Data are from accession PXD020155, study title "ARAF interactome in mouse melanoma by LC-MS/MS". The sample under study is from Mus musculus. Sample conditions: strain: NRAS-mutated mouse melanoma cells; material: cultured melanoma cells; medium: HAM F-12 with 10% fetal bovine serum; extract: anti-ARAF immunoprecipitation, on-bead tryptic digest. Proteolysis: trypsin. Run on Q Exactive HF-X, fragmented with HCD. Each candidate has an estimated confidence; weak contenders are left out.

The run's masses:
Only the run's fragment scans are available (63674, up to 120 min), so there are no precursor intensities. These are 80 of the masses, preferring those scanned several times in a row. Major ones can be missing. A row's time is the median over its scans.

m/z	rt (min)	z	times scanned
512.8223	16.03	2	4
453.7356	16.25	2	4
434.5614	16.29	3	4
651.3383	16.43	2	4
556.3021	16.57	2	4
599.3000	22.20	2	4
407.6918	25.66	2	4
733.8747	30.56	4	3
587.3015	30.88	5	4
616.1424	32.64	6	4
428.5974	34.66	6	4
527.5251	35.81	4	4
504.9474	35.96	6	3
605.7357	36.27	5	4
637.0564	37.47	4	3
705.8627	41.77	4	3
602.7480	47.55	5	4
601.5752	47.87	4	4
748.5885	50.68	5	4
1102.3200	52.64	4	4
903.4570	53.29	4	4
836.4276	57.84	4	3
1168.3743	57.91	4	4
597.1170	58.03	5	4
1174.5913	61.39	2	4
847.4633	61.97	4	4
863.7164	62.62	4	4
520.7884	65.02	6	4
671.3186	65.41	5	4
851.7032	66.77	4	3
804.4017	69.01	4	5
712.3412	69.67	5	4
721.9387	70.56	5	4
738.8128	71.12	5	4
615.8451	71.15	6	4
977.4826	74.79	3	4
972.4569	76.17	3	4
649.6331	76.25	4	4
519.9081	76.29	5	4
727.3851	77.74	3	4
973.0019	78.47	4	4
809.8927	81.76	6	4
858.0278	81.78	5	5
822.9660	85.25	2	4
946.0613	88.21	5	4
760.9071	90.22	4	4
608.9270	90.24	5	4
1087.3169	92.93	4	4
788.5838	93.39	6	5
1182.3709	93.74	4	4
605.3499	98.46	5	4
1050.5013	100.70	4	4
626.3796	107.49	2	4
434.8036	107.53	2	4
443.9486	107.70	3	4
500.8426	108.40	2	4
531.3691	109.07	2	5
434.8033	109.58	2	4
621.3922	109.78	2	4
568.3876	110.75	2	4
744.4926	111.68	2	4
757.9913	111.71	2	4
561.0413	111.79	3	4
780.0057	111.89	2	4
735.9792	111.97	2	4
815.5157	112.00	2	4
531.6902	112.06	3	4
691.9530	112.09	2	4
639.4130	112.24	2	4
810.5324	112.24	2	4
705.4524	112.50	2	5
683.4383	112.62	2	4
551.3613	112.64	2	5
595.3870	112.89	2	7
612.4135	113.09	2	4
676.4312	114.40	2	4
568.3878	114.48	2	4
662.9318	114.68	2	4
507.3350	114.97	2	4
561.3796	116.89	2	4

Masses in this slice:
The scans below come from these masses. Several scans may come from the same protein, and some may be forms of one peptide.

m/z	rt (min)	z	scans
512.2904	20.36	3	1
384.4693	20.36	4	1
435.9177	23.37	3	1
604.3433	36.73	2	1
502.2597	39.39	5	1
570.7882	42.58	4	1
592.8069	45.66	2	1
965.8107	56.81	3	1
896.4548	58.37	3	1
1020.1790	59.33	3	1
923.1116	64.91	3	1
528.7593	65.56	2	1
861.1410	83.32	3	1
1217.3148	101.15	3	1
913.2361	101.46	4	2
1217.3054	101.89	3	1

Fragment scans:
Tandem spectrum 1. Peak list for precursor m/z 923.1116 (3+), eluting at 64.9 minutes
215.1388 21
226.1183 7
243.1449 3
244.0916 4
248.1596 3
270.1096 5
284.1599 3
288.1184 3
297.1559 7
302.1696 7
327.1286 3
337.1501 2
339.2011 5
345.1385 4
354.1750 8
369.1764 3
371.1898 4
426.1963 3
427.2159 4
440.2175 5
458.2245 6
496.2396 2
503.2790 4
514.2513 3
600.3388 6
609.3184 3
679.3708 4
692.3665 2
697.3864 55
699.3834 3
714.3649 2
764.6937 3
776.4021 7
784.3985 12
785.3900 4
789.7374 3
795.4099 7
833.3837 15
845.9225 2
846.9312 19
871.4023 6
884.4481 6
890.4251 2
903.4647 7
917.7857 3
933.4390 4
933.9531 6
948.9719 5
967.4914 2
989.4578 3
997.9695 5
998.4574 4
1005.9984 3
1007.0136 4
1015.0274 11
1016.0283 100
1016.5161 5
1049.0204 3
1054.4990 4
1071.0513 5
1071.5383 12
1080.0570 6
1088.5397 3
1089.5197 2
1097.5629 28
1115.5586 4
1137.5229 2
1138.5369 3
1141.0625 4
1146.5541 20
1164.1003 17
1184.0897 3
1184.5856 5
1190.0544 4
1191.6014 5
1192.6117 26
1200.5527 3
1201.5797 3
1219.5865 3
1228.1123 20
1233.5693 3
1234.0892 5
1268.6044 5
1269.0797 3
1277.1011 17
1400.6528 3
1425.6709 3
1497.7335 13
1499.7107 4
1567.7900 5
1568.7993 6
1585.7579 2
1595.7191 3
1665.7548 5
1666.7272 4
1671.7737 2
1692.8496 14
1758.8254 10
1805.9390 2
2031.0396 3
Peaks accounted for:
215.1388 b2
248.1596 y2
284.1599 b3-H2O
302.1696 b3
371.1898 b4-H2O
427.2159 PSIE internal
458.2245 b5-H2O
503.2790 y5
514.2513 PSIES internal
600.3388 y6
679.3708 y7-H2O
697.3864 y7
784.3985 y16-H3PO4^2
833.3837 y16^2
884.4481 b9-H2O
933.4390 y18^2
948.9719 y19-H3PO4^2
989.4578 y19-NH3^2
997.9695 y19^2
1049.0204 y21-H3PO4^2
1054.4990 y20^2
1071.5383 y11-H3PO4
1089.5197 y21-NH3^2
1097.5629 y22-H3PO4^2
1137.5229 y22-H2O^2
1141.0625 y23-H3PO4^2
1146.5541 y22^2
1184.5856 y24-H3PO4^2
1190.0544 y23^2
1228.1123 y25-H3PO4^2
1233.5693 y24^2
1268.6044 y25-NH3^2
1277.1011 y25^2
1567.7900 y16-H3PO4
1568.7993 y16-H3PO4 M+1
1665.7548 y16
Suggested sequence: TISSSPSIESLPGGREFTGS(ph)PPPSATK [0.70]; alternatively TISSSPSIESLPGGREFT(ph)GSPPPSATK [0.25]
Positional isomers that this scan does not fully resolve.
Protein: TBC1 domain family member 5 (Tbc1d5, Q80XQ2)

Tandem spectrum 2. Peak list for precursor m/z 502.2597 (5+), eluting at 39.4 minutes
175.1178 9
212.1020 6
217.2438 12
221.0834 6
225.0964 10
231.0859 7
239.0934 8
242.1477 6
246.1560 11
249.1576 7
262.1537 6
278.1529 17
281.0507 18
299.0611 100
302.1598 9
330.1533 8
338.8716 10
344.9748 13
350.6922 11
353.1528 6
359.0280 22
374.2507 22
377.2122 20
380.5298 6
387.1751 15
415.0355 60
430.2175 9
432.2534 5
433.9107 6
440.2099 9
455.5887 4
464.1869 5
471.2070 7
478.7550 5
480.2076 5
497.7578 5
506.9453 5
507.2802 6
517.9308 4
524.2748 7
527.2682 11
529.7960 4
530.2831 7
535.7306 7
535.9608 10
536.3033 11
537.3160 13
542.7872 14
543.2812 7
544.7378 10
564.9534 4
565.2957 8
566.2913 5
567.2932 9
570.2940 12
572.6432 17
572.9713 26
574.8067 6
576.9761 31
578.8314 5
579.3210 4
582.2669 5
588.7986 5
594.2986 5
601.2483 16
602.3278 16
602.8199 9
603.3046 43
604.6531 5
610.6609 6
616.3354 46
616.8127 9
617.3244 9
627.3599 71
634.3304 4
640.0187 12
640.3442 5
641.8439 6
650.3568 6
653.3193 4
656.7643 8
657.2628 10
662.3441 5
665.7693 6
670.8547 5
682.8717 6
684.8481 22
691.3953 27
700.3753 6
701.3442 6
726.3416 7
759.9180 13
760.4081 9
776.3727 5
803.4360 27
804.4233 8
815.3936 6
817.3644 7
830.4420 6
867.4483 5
Peaks accounted for:
175.1178 y1
246.1560 y2
350.6922 y5^2
374.2507 y3
380.5298 y9^3
478.7550 b8^2
507.2802 b4-NH3
517.9308 y12^3
527.2682 b13^3
537.3160 y4
542.7872 b9^2
564.9534 b14^3
570.2940 y9^2
603.3046 b15^3
684.8481 b11^2
700.3753 y5
815.3936 y6
Suggested sequence: RNPRPATYQFHPNLDYYKAR [0.99]
Protein: TBC1 domain family member 5 (Tbc1d5, Q80XQ2)

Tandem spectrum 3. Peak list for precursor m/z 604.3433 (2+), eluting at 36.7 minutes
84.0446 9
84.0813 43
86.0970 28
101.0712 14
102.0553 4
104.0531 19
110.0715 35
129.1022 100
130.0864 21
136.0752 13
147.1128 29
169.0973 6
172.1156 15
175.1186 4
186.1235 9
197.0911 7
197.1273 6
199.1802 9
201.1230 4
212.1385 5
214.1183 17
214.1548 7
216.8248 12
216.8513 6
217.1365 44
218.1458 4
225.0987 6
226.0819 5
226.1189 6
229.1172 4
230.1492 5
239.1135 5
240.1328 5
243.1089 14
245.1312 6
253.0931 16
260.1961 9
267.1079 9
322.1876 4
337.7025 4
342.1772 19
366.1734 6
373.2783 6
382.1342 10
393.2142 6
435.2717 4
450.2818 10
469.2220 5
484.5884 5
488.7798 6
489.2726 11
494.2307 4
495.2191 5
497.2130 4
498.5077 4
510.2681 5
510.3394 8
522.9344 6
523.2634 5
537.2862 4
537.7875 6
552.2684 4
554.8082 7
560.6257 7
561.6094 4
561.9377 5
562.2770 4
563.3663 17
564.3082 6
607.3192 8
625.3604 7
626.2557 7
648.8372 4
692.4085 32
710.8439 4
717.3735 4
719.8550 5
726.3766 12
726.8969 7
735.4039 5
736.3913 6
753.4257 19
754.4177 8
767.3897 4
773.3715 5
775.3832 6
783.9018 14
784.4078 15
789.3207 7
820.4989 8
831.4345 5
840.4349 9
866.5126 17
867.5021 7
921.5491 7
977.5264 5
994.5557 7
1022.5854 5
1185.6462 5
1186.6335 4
Peaks accounted for:
84.0446 imm Q-NH3
84.0813 imm K-NH3
86.0970 imm L/I
101.0712 imm Q
110.0715 imm H
129.1022 y1-H2O
130.0864 y1-NH3
147.1128 y1
186.1235 a2
197.0911 b2-NH3
214.1183 b2
260.1961 y2
342.1772 b3
373.2783 y3
488.7798 y8-H2O^2
489.2726 y8-NH3^2
510.3394 y4
554.8082 y9^2
625.3604 y5
736.3913 y6-NH3
753.4257 y6
866.5126 y7
994.5557 y8
Suggested sequence: VNQIQDHLLK [0.99]
Protein: TBC1 domain family member 5 (Tbc1d5, Q80XQ2)

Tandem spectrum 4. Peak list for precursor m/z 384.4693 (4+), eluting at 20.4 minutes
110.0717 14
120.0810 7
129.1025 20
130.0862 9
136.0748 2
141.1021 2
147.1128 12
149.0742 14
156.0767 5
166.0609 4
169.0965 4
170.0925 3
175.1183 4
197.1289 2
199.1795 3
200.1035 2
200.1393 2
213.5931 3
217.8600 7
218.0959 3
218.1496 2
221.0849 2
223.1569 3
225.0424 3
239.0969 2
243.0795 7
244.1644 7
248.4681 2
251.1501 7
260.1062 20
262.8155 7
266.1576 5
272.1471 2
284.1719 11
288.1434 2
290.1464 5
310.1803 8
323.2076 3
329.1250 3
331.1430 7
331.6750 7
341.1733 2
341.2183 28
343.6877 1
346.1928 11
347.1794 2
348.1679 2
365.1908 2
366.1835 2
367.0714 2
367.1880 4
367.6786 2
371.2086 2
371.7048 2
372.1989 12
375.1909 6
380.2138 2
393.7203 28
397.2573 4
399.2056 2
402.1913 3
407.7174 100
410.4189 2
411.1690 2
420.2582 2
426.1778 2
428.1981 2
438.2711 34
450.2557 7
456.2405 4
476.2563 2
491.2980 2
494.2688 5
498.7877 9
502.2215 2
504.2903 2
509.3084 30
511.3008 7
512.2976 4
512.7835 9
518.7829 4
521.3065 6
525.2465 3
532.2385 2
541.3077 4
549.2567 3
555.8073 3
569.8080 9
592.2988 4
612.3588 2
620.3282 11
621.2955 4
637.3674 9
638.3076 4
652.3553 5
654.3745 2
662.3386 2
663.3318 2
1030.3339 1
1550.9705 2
Peaks accounted for:
110.0717 imm H
129.1025 y1-H2O
130.0862 y1-NH3
147.1128 y1
248.4681 b7^3
272.1471 b8^3
284.1719 y2
343.6877 b6^2
365.1908 NIH internal
372.1989 b7^2
397.2573 y3
399.2056 b8-NH3^2
407.7174 b8^2
456.2405 b9^2
494.2688 y4-NH3
511.3008 y4
512.7835 b10^2
569.8080 b11^2
Suggested sequence: SRTNARGAPLNIHK [0.99]
Protein: TBC1 domain family member 5 (Tbc1d5, Q80XQ2)
Probable second peptide in the scan: MQAPPPK, 2+, precursor 384.71. Ions: y2 244.1644, b2 260.1062, b3 331.1430, y3 341.2183, b4 428.1981, y4 438.2711, y5 509.3084, b5 525.2465, y6 637.3674

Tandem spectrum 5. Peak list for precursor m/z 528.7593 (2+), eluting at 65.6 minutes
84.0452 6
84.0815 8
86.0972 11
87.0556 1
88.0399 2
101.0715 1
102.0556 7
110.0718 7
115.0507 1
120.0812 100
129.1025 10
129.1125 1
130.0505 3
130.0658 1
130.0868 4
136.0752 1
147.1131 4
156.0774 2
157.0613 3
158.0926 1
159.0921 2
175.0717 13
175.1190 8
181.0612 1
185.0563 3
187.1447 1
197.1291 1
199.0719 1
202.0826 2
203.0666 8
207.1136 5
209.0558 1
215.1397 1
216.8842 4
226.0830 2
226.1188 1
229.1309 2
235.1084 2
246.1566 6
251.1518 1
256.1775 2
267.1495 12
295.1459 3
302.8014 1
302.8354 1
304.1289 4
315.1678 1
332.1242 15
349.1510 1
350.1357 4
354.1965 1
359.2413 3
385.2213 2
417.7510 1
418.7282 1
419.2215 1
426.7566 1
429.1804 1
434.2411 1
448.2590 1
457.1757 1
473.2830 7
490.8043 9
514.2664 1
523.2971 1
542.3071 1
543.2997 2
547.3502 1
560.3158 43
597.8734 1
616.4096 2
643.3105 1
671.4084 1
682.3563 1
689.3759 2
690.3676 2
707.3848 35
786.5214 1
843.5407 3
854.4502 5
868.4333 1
Peaks accounted for:
86.0972 imm L/I
87.0556 imm N
88.0399 a1
120.0812 imm F
129.1125 imm R
158.0926 y1-NH3
175.0717 a2
175.1190 y1
185.0563 b2-H2O
202.0826 SN internal
203.0666 b2
207.1136 SF-CO internal
229.1309 y2-NH3
235.1084 SF internal
246.1566 y2
267.1495 FF-CO internal
295.1459 FF internal
315.1678 SNI internal
332.1242 b3-H2O
349.1510 FSN internal
350.1357 b3
354.1965 y6^2
359.2413 y3
418.7282 y7-H2O^2
419.2215 y7-NH3^2
473.2830 y4
542.3071 y5-H2O
560.3158 y5
689.3759 y6-H2O
707.3848 y6
854.4502 y7
Suggested sequence: DSFFSNIAR [0.99]
Protein: TBC1 domain family member 5 (Tbc1d5, Q80XQ2)

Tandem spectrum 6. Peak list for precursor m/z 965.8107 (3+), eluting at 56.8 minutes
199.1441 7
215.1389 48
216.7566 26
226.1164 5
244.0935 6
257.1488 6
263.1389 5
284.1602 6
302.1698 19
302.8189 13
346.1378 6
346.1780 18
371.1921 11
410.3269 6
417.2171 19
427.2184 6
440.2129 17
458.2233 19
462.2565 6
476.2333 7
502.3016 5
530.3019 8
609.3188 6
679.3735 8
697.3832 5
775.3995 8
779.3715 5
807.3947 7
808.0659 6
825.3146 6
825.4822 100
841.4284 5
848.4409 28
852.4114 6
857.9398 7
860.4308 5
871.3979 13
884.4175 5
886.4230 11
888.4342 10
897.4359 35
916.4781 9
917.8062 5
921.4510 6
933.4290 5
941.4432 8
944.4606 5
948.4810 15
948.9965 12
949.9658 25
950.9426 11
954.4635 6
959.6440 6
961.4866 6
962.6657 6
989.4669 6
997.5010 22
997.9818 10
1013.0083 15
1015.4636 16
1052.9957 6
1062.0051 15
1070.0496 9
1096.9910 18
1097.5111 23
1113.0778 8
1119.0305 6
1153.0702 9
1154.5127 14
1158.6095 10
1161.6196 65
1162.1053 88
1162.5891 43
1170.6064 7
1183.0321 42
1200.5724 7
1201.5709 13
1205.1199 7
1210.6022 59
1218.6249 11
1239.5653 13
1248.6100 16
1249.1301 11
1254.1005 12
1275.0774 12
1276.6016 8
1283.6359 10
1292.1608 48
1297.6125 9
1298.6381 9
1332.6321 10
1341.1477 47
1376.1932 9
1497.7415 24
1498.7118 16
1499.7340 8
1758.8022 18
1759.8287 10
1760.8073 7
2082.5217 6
Peaks accounted for:
215.1389 b2
284.1602 b3-H2O
302.1698 b3
371.1921 b4-H2O
427.2184 PSIE internal
458.2233 b5-H2O
476.2333 b5
825.4822 y8
848.4409 y17-H3PO4^2
888.4342 y17-H2O^2
897.4359 y17^2
961.4866 a10
989.4669 b10
997.5010 y19^2
1013.0083 y20-H3PO4^2
1052.9957 y20-H2O^2
1062.0051 y20^2
1113.0778 y22-H3PO4^2
1153.0702 y22-H2O^2
1161.6196 y23-H3PO4^2
1201.5709 y23-H2O^2
1205.1199 y24-H3PO4^2
1210.6022 y23^2
1254.1005 y24^2
1292.1608 y26-H3PO4^2
1297.6125 y12
1332.6321 y26-NH3^2
1341.1477 y26^2
Suggested sequence: TISSSPSIESLPGGREFTGS(ph)PPPSATKK [0.80]; alternatively TISSSPSIESLPGGREFT(ph)GSPPPSATKK [0.10]
Positional isomers that this scan does not fully resolve.
Protein: TBC1 domain family member 5 (Tbc1d5, Q80XQ2)

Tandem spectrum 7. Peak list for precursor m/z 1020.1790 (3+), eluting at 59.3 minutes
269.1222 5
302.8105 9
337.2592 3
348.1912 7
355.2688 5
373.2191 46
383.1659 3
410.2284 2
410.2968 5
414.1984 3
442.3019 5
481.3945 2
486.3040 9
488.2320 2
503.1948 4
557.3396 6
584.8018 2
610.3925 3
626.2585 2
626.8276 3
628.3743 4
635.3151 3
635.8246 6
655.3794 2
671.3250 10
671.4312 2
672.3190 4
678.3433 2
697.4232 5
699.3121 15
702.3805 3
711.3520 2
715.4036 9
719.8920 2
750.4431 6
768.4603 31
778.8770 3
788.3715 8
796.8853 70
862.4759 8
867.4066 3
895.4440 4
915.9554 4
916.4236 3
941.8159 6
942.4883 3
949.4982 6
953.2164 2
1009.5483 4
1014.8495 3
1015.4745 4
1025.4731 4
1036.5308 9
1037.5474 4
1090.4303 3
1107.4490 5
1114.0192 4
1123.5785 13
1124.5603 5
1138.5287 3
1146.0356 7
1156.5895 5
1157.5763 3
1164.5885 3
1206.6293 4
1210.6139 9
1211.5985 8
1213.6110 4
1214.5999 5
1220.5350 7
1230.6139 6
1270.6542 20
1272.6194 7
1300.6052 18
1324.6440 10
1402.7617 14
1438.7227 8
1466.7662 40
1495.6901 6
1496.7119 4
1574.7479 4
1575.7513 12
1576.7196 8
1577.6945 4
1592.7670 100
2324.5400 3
Peaks accounted for:
269.1222 PGN internal
337.2592 b3-H2O
355.2688 b3
373.2191 y3
383.1659 PGNN internal
442.3019 b4
486.3040 y4
557.3396 y5
610.3925 b6
626.8276 b14-H2O^2
628.3743 y6
635.8246 b14^2
697.4232 b7
715.4036 y7
750.4431 b8-H2O
768.4603 b8
788.3715 y16-NH3^2
796.8853 y16^2
862.4759 y8
915.9554 b20-H2O^2
949.4982 y9
1009.5483 b11
1025.4731 y21^2
1036.5308 y10
1123.5785 y11
1146.0356 y24^2
1156.5895 b12
1210.6139 y12
1213.6110 b13
1270.6542 b14
1300.6052 y28-NH3^2
1324.6440 y13
1402.7617 b16-CH4SO
1466.7662 b16
1495.6901 y15
1574.7479 y16-H2O
1575.7513 y16-NH3
1592.7670 y16
Suggested sequence: KLISPASAPGSM(ox)GGPVPGNNSSSSFSAAIPTR [0.99]
Protein: TBC1 domain family member 5 (Tbc1d5, Q80XQ2)

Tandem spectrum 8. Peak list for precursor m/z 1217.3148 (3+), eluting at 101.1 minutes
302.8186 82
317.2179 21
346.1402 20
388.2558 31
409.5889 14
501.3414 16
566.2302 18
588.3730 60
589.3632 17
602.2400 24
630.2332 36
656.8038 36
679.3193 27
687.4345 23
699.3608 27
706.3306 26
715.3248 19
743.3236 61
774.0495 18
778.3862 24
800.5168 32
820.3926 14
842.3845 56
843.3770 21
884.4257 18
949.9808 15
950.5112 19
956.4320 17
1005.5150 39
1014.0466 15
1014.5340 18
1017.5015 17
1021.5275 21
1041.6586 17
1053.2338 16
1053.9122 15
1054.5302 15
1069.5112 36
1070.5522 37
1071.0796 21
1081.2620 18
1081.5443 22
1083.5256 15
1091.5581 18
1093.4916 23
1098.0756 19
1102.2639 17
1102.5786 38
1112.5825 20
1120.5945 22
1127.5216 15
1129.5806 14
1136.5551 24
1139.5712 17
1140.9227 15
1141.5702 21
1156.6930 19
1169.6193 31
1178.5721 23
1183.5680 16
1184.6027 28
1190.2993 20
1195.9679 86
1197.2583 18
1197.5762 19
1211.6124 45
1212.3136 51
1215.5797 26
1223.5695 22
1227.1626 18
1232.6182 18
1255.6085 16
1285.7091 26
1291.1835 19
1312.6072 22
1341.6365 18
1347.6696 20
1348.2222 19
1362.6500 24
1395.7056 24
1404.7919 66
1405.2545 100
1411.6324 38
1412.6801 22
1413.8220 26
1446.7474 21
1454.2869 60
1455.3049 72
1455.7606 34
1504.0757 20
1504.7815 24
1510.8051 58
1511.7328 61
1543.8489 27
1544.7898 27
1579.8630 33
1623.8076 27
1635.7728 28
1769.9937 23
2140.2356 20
Peaks accounted for:
317.2179 y3
346.1402 b3
388.2558 y4
501.3414 y5
588.3730 y6
602.2400 a5
630.2332 b5
656.8038 b11^2
679.3193 b6-CH4SO
687.4345 y7
706.3306 b12^2
715.3248 a6
743.3236 b6
778.3862 b7-CH4SO
800.5168 y8
842.3845 b7
956.4320 b8
1005.5150 b9-CH4SO
1014.0466 y18^2
1041.6586 y10
1054.5302 b18^2
1069.5112 b9
1102.2639 y29^3
1156.6930 y11
1195.9679 parent-CH4SO^3
1197.5762 b10
1211.6124 parent-NH3^3
1227.1626 y22^2
1285.7091 y12
1291.1835 y23^2
1312.6072 b11
1347.6696 b12-CH4SO
1404.7919 y25^2
1413.8220 y13
1454.2869 y26^2
1623.8076 b14
1769.9937 y16
Suggested sequence: VMDM(ox)HLVNIQDVVLQENLEKEDQILVSLAGLK [0.90]; alternatively VM(ox)DMHLVNIQDVVLQENLEKEDQILVSLAGLK [0.10]
Positional isomers that this scan does not fully resolve.
Protein: TBC1 domain family member 5 (Tbc1d5, Q80XQ2)

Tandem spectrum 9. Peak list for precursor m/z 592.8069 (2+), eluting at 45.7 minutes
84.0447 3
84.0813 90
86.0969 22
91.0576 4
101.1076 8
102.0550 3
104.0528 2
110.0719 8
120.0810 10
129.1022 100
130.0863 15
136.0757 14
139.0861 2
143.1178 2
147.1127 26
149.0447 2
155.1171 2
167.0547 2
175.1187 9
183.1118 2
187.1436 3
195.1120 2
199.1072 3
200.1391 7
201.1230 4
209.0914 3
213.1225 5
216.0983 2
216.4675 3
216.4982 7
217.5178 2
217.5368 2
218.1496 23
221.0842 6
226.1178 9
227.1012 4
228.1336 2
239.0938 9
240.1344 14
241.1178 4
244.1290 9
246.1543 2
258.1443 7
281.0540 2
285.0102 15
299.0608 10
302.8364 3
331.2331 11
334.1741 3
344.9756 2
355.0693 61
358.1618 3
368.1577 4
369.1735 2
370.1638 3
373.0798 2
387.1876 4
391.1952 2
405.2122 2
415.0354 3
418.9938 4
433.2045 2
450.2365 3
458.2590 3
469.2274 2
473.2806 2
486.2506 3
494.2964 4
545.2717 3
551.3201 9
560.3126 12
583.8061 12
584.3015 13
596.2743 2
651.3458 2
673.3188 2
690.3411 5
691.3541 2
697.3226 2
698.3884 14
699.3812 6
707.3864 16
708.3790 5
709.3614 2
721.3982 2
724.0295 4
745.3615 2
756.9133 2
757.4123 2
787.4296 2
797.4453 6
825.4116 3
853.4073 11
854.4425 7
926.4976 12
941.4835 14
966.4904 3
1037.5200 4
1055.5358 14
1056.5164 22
Relative to scan 5, this peptide measures about 128.10 Da heavier. Recurring here: that scan's y1, y2, y4, y5, y6 and y7.
Peaks accounted for:
84.0813 imm K-NH3
86.0969 imm L/I
101.1076 a1
120.0810 imm F
175.1187 y1
226.1178 b2-H2O
227.1012 b2-NH3
244.1290 b2
246.1543 y2
473.2806 y4
560.3126 y5
583.8061 parent-H2O^2
584.3015 parent-NH3^2
707.3864 y6
854.4425 y7
941.4835 y8
1056.5164 y9
Suggested sequence: KDSFFSNIAR [0.99]
Protein: TBC1 domain family member 5 (Tbc1d5, Q80XQ2)

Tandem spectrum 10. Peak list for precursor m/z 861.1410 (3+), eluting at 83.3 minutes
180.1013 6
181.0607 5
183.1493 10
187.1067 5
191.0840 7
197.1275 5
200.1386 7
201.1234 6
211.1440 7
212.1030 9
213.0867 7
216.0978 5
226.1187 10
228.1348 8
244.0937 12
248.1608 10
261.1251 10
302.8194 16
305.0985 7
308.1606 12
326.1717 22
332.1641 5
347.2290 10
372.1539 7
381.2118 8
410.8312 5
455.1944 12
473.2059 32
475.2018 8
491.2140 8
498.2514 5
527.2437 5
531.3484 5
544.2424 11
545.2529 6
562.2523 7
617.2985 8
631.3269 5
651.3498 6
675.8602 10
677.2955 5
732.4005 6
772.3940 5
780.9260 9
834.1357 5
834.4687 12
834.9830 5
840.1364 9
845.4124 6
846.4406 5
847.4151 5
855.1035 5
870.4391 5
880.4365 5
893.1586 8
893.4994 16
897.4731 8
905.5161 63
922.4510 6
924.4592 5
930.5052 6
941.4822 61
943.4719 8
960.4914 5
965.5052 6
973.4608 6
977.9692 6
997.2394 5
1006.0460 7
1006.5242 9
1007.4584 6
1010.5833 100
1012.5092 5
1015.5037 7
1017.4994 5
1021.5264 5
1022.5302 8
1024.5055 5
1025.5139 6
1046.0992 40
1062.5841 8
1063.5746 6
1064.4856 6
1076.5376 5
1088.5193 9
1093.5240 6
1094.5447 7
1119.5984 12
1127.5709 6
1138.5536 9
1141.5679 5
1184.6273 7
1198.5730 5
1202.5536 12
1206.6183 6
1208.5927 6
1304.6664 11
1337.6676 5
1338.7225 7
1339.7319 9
Peaks accounted for:
213.0867 b2-H2O
248.1608 y2
326.1717 b3-H2O
332.1641 LM(ox)A internal
347.2290 y3
473.2059 b4-H2O
491.2140 b4
498.2514 b5-CH4SO
531.3484 y5
544.2424 b5-H2O
562.2523 b5
772.3940 b7
905.5161 y17^2
1010.5833 y19^2
1046.0992 y20^2
Suggested sequence: ETLM(ox)APIPFARPQDLGPTVAIVTK [0.90]
Protein: TBC1 domain family member 5 (Tbc1d5, Q80XQ2)

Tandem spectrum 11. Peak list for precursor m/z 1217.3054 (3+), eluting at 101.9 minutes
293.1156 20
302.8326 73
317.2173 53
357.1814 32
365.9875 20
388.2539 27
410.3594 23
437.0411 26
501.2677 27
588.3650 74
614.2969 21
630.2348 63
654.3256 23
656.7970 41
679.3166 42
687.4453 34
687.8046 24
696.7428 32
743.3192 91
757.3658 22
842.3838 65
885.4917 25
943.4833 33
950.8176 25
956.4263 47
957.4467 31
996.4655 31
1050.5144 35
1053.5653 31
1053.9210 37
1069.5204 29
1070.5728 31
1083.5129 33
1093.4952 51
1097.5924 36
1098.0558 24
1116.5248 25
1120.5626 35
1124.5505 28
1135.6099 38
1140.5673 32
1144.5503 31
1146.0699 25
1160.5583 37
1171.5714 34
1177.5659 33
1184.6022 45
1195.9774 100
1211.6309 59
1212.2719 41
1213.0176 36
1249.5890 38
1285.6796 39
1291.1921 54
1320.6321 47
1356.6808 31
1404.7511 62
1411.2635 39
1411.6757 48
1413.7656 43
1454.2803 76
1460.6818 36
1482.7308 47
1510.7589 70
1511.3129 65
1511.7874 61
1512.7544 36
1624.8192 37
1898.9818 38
Same precursor as scan 8. Shared peaks include that scan's b9, b11^2, y3, y4, y6, y7, y23^2 and y26^2.
Peaks accounted for:
317.2173 y3
388.2539 y4
588.3650 y6
630.2348 b5
656.7970 b11^2
679.3166 b6-CH4SO
687.4453 y7
743.3192 b6
842.3838 b7
885.4917 y16^2
956.4263 b8
1069.5204 b9
1070.5728 y19^2
1195.9774 parent-CH4SO^3
1211.6309 parent-NH3^3
1291.1921 y23^2
1404.7511 y25^2
1411.6757 b12
1454.2803 y26^2
1482.7308 a13
1510.7589 b13
Suggested sequence: VMDM(ox)HLVNIQDVVLQENLEKEDQILVSLAGLK [0.55]; alternatively VM(ox)DMHLVNIQDVVLQENLEKEDQILVSLAGLK [0.35]
Positional isomers that this scan does not fully resolve.
Protein: TBC1 domain family member 5 (Tbc1d5, Q80XQ2)

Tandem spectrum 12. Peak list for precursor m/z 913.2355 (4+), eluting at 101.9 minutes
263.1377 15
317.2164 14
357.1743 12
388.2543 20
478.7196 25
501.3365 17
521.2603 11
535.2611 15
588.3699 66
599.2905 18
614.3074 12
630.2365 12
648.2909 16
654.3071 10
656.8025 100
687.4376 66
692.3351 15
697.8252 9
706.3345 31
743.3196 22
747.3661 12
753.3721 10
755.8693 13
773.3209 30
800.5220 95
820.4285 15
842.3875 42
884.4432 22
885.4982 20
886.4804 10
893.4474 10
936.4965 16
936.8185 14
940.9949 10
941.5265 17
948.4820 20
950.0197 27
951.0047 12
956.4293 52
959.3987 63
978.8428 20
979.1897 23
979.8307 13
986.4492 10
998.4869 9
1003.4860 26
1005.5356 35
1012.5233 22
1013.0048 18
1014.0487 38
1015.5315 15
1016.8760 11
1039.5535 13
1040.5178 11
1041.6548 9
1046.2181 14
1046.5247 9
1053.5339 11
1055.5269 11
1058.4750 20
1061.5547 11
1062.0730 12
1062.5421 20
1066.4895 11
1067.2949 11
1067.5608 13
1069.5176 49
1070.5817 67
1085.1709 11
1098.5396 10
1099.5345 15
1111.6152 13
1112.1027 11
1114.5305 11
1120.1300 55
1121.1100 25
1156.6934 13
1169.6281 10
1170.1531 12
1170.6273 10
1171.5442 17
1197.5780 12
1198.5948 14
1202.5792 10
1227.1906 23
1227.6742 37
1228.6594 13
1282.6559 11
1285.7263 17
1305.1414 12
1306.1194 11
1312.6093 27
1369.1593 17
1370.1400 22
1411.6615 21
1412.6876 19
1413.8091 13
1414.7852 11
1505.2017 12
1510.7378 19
The same neutral mass as scan 8, at another charge. The peaks in common include that scan's y6, y7, y8, y10, y11, y12, y13 and y18^2.
Peaks accounted for:
317.2164 y3
357.1743 IQD internal
388.2543 y4
478.7196 b8^2
501.3365 y5
535.2611 b9^2
588.3699 y6
599.2905 b10^2
630.2365 b5
648.2909 b11-NH3^2
656.8025 b11^2
687.4376 y7
697.8252 b12-NH3^2
706.3345 b12^2
743.3196 b6
747.3661 b13-NH3^2
755.8693 b13^2
800.5220 y8
842.3875 b7
885.4982 y16^2
950.0197 y17^2
956.4293 b8
1005.5356 y18-NH3^2
1014.0487 y18^2
1041.6548 y10
1062.0730 y19-NH3^2
1069.5176 b9
1070.5817 y19^2
1111.6152 y20-NH3^2
1120.1300 y20^2
1156.6934 y11
1197.5780 b10
1227.1906 y22^2
1285.7263 y12
1305.1414 b22^2
1312.6093 b11
1369.1593 b23^2
1411.6615 b12
1413.8091 y13
1510.7378 b13
Suggested sequence: VMDM(ox)HLVNIQDVVLQENLEKEDQILVSLAGLK [0.55]; alternatively VM(ox)DMHLVNIQDVVLQENLEKEDQILVSLAGLK [0.40]
Positional isomers that this scan does not fully resolve.
Protein: TBC1 domain family member 5 (Tbc1d5, Q80XQ2)

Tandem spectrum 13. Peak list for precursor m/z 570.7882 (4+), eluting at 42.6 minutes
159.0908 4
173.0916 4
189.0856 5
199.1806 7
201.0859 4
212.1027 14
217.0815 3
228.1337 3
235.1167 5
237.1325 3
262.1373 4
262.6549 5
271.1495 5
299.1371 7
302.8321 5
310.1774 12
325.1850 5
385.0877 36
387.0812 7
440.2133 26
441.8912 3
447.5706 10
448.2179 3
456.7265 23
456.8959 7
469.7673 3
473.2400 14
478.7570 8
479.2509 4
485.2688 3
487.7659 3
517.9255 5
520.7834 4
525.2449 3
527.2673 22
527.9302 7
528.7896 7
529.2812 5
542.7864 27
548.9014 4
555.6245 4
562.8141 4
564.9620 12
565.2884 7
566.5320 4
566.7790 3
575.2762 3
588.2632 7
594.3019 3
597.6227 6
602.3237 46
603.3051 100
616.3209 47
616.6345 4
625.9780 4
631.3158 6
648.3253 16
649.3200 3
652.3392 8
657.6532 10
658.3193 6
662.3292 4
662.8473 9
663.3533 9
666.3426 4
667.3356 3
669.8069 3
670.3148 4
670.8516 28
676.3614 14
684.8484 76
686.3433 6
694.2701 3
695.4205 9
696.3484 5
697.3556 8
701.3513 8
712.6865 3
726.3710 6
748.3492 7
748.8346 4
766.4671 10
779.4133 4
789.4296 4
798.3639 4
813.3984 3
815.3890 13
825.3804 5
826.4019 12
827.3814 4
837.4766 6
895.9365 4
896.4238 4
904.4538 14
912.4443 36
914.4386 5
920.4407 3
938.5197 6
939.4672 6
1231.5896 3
Compared with scan 2, the neutral mass is about 227.14 Da lighter. The peaks in common include that scan's b8^2, b9^2, b11^2, b13^3, b14^3 and b15^3. Shifted by that mass, divided by the ion's charge: scan 2's y4 to 310.1774 (y2 here), y5 to 473.2400 (y3 here), y6 to 588.2632 (y4 here), y9^2 to 456.7265 (y7^2 here).
Peaks accounted for:
173.0916 AT internal
212.1027 NP internal
228.1337 NL internal
235.1167 HP internal
262.6549 b4^2
271.1495 b2
310.1774 y2
325.1850 PNL internal
440.2133 PNLD internal
448.2179 y7-NH3^2
456.7265 y7^2
473.2400 y3
478.7570 b8^2
527.2673 b13^3
542.7864 b9^2
564.9620 b14^3
566.5320 parent-NH3^4
566.7790 parent-NH3^4 M+1
588.2632 y4
603.3051 b15^3
616.3209 b10^2
657.6532 b16^3
684.8484 b11^2
701.3513 y5
798.3639 y6-NH3
815.3890 y6
895.9365 b15-NH3^2
904.4538 b15^2
912.4443 y7
Suggested sequence: RNPRPATYQFHPNLDYYK [0.99]
Protein: TBC1 domain family member 5 (Tbc1d5, Q80XQ2)

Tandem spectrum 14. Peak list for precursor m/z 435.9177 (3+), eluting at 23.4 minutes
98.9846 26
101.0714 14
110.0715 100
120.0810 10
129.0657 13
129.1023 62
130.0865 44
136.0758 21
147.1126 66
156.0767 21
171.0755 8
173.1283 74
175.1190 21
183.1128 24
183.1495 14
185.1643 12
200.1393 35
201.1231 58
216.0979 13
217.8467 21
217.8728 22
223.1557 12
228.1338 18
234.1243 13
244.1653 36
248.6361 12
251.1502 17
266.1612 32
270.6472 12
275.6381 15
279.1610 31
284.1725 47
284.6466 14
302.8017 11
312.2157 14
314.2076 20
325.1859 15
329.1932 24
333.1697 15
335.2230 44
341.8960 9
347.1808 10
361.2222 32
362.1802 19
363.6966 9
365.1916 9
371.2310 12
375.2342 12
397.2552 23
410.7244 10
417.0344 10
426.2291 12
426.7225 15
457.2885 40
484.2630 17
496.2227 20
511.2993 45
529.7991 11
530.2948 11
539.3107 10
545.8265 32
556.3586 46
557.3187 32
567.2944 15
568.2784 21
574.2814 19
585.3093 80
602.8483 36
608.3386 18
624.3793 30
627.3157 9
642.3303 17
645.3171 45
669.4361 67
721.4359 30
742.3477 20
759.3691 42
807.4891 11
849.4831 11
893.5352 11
Against scan 4, this peptide measures about 229.12 Da lighter. The peaks in common include scan 4's y1, y2, y3 and y4.
Peaks accounted for:
110.0715 imm H
129.1023 y1-H2O
130.0865 y1-NH3
147.1126 y1
216.0979 b2
248.6361 b5-H2O^2
266.1612 y2-H2O
284.1725 y2
284.6466 b6-NH3^2
325.1859 PLN internal
333.1697 b7-NH3^2
361.2222 y6^2
365.1916 NIH internal
397.2552 y3
511.2993 y4
545.8265 y10^2
557.3187 a6
567.2944 b6-H2O
568.2784 b6-NH3
585.3093 b6
602.8483 y11^2
624.3793 y5
721.4359 y6
849.4831 y8
Suggested sequence: TNAR(me)GAPLNIHK [0.85]
Protein: TBC1 domain family member 5 (Tbc1d5, Q80XQ2)

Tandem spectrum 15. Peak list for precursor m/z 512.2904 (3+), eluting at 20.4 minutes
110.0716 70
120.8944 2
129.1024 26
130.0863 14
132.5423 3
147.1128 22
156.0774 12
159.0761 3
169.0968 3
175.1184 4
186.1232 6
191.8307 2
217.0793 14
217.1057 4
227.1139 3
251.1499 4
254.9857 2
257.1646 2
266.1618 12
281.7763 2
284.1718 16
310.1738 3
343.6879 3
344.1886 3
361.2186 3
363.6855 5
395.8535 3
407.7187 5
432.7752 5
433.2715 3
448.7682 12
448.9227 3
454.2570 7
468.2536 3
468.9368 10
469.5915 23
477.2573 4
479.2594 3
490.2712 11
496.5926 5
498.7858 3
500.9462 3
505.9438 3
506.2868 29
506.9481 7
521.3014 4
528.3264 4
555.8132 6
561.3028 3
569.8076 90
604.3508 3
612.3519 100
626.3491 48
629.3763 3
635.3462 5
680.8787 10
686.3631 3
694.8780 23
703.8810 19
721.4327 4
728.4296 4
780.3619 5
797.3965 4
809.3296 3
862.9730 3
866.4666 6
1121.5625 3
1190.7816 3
Same neutral mass as scan 4, at another charge and at about the same time. The peaks in common include scan 4's b6^2, b8^2, b11^2, y1 and y2.
Peaks accounted for:
110.0716 imm H
129.1024 y1-H2O
130.0863 y1-NH3
147.1128 y1
169.0968 AP internal
227.1139 b2-NH3
251.1499 IH internal
266.1618 y2-H2O
284.1718 y2
343.6879 b6^2
361.2186 y6^2
363.6855 b7-NH3^2
407.7187 b8^2
506.2868 parent-H2O^3
569.8076 b11^2
626.3491 b12^2
686.3631 b6
694.8780 b13^2
721.4327 y6
797.3965 b8-NH3
Suggested sequence: SRTNARGAPLNIHK [0.90]
Protein: TBC1 domain family member 5 (Tbc1d5, Q80XQ2)

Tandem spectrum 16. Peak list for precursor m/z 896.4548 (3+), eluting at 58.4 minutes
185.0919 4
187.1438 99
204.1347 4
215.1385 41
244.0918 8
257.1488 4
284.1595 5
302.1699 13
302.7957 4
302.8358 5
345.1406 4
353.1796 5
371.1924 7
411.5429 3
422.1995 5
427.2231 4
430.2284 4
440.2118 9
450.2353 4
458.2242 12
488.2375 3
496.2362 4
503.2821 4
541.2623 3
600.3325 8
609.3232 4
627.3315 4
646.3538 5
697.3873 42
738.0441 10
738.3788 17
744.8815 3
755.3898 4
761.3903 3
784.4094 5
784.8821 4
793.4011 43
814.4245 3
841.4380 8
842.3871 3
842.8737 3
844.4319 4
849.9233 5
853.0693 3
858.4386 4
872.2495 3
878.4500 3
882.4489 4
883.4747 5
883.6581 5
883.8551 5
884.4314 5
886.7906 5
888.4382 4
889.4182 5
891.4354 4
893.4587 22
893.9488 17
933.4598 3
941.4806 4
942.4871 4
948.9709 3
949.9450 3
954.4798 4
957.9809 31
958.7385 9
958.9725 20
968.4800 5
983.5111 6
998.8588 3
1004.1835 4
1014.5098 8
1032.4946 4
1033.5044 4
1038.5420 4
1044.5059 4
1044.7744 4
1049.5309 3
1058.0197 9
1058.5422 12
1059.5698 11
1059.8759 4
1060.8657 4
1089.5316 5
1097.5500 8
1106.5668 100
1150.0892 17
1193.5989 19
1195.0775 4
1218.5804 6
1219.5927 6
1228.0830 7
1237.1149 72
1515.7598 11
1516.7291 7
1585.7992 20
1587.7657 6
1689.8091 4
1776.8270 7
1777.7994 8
Peaks accounted for:
185.0919 SP internal
187.1438 a2
215.1385 b2
284.1595 b3-H2O
302.1699 b3
353.1796 PPSA internal
371.1924 b4-H2O
450.2353 PPPSA internal
458.2242 b5-H2O
503.2821 y5
600.3325 y6
627.3315 PSIESL internal
697.3873 y7
744.8815 y15^2
755.3898 b8-H2O
784.4094 y8
784.8821 y16-NH3^2
793.4011 y16^2
841.4380 y9
884.4314 b9-H2O
893.4587 y18^2
942.4871 y10
948.9709 y19-H2O^2
957.9809 y19^2
1014.5098 y20^2
1044.5059 b21^2
1049.5309 y21-NH3^2
1097.5500 y22-H2O^2
1106.5668 y22^2
1150.0892 y23^2
1193.5989 y24^2
1218.5804 y12
1219.5927 y12 M+1
1237.1149 y25^2
1585.7992 y16
Suggested sequence: TISSSPSIESLPGGREFTGSPPPSATK [0.99]
Protein: TBC1 domain family member 5 (Tbc1d5, Q80XQ2)

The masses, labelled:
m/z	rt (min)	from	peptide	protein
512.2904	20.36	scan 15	SRTNARGAPLNIHK	Tbc1d5
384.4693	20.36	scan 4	SRTNARGAPLNIHK	Tbc1d5
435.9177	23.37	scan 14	TNAR(me)GAPLNIHK	Tbc1d5
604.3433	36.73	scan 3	VNQIQDHLLK	Tbc1d5
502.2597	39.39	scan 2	RNPRPATYQFHPNLDYYKAR	Tbc1d5
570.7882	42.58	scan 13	RNPRPATYQFHPNLDYYK	Tbc1d5
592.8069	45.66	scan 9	KDSFFSNIAR	Tbc1d5
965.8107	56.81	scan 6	TISSSPSIESLPGGREFTGS(ph)PPPSATKK (site uncertain)	Tbc1d5
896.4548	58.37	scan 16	TISSSPSIESLPGGREFTGSPPPSATK	Tbc1d5
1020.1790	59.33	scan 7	KLISPASAPGSM(ox)GGPVPGNNSSSSFSAAIPTR	Tbc1d5
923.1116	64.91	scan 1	TISSSPSIESLPGGREFTGS(ph)PPPSATK (site uncertain)	Tbc1d5
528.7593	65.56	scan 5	DSFFSNIAR	Tbc1d5
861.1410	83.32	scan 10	ETLM(ox)APIPFARPQDLGPTVAIVTK	Tbc1d5
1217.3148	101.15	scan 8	VMDM(ox)HLVNIQDVVLQENLEKEDQILVSLAGLK (site uncertain)	Tbc1d5
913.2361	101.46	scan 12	VMDM(ox)HLVNIQDVVLQENLEKEDQILVSLAGLK (site uncertain)	Tbc1d5
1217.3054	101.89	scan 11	VMDM(ox)HLVNIQDVVLQENLEKEDQILVSLAGLK (site uncertain)	Tbc1d5

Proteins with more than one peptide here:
- Scans 1, 2, 3, 4, 5, 6, 7, 8, 9, 10, 11, 12, 13, 14, 15 and 16: 12 peptides of TBC1 domain family member 5 (Tbc1d5, Q80XQ2). These scans cover residues 277-310, 416-435, 443-456, 467-498, 559-595 and 636-667 of its 815 residues.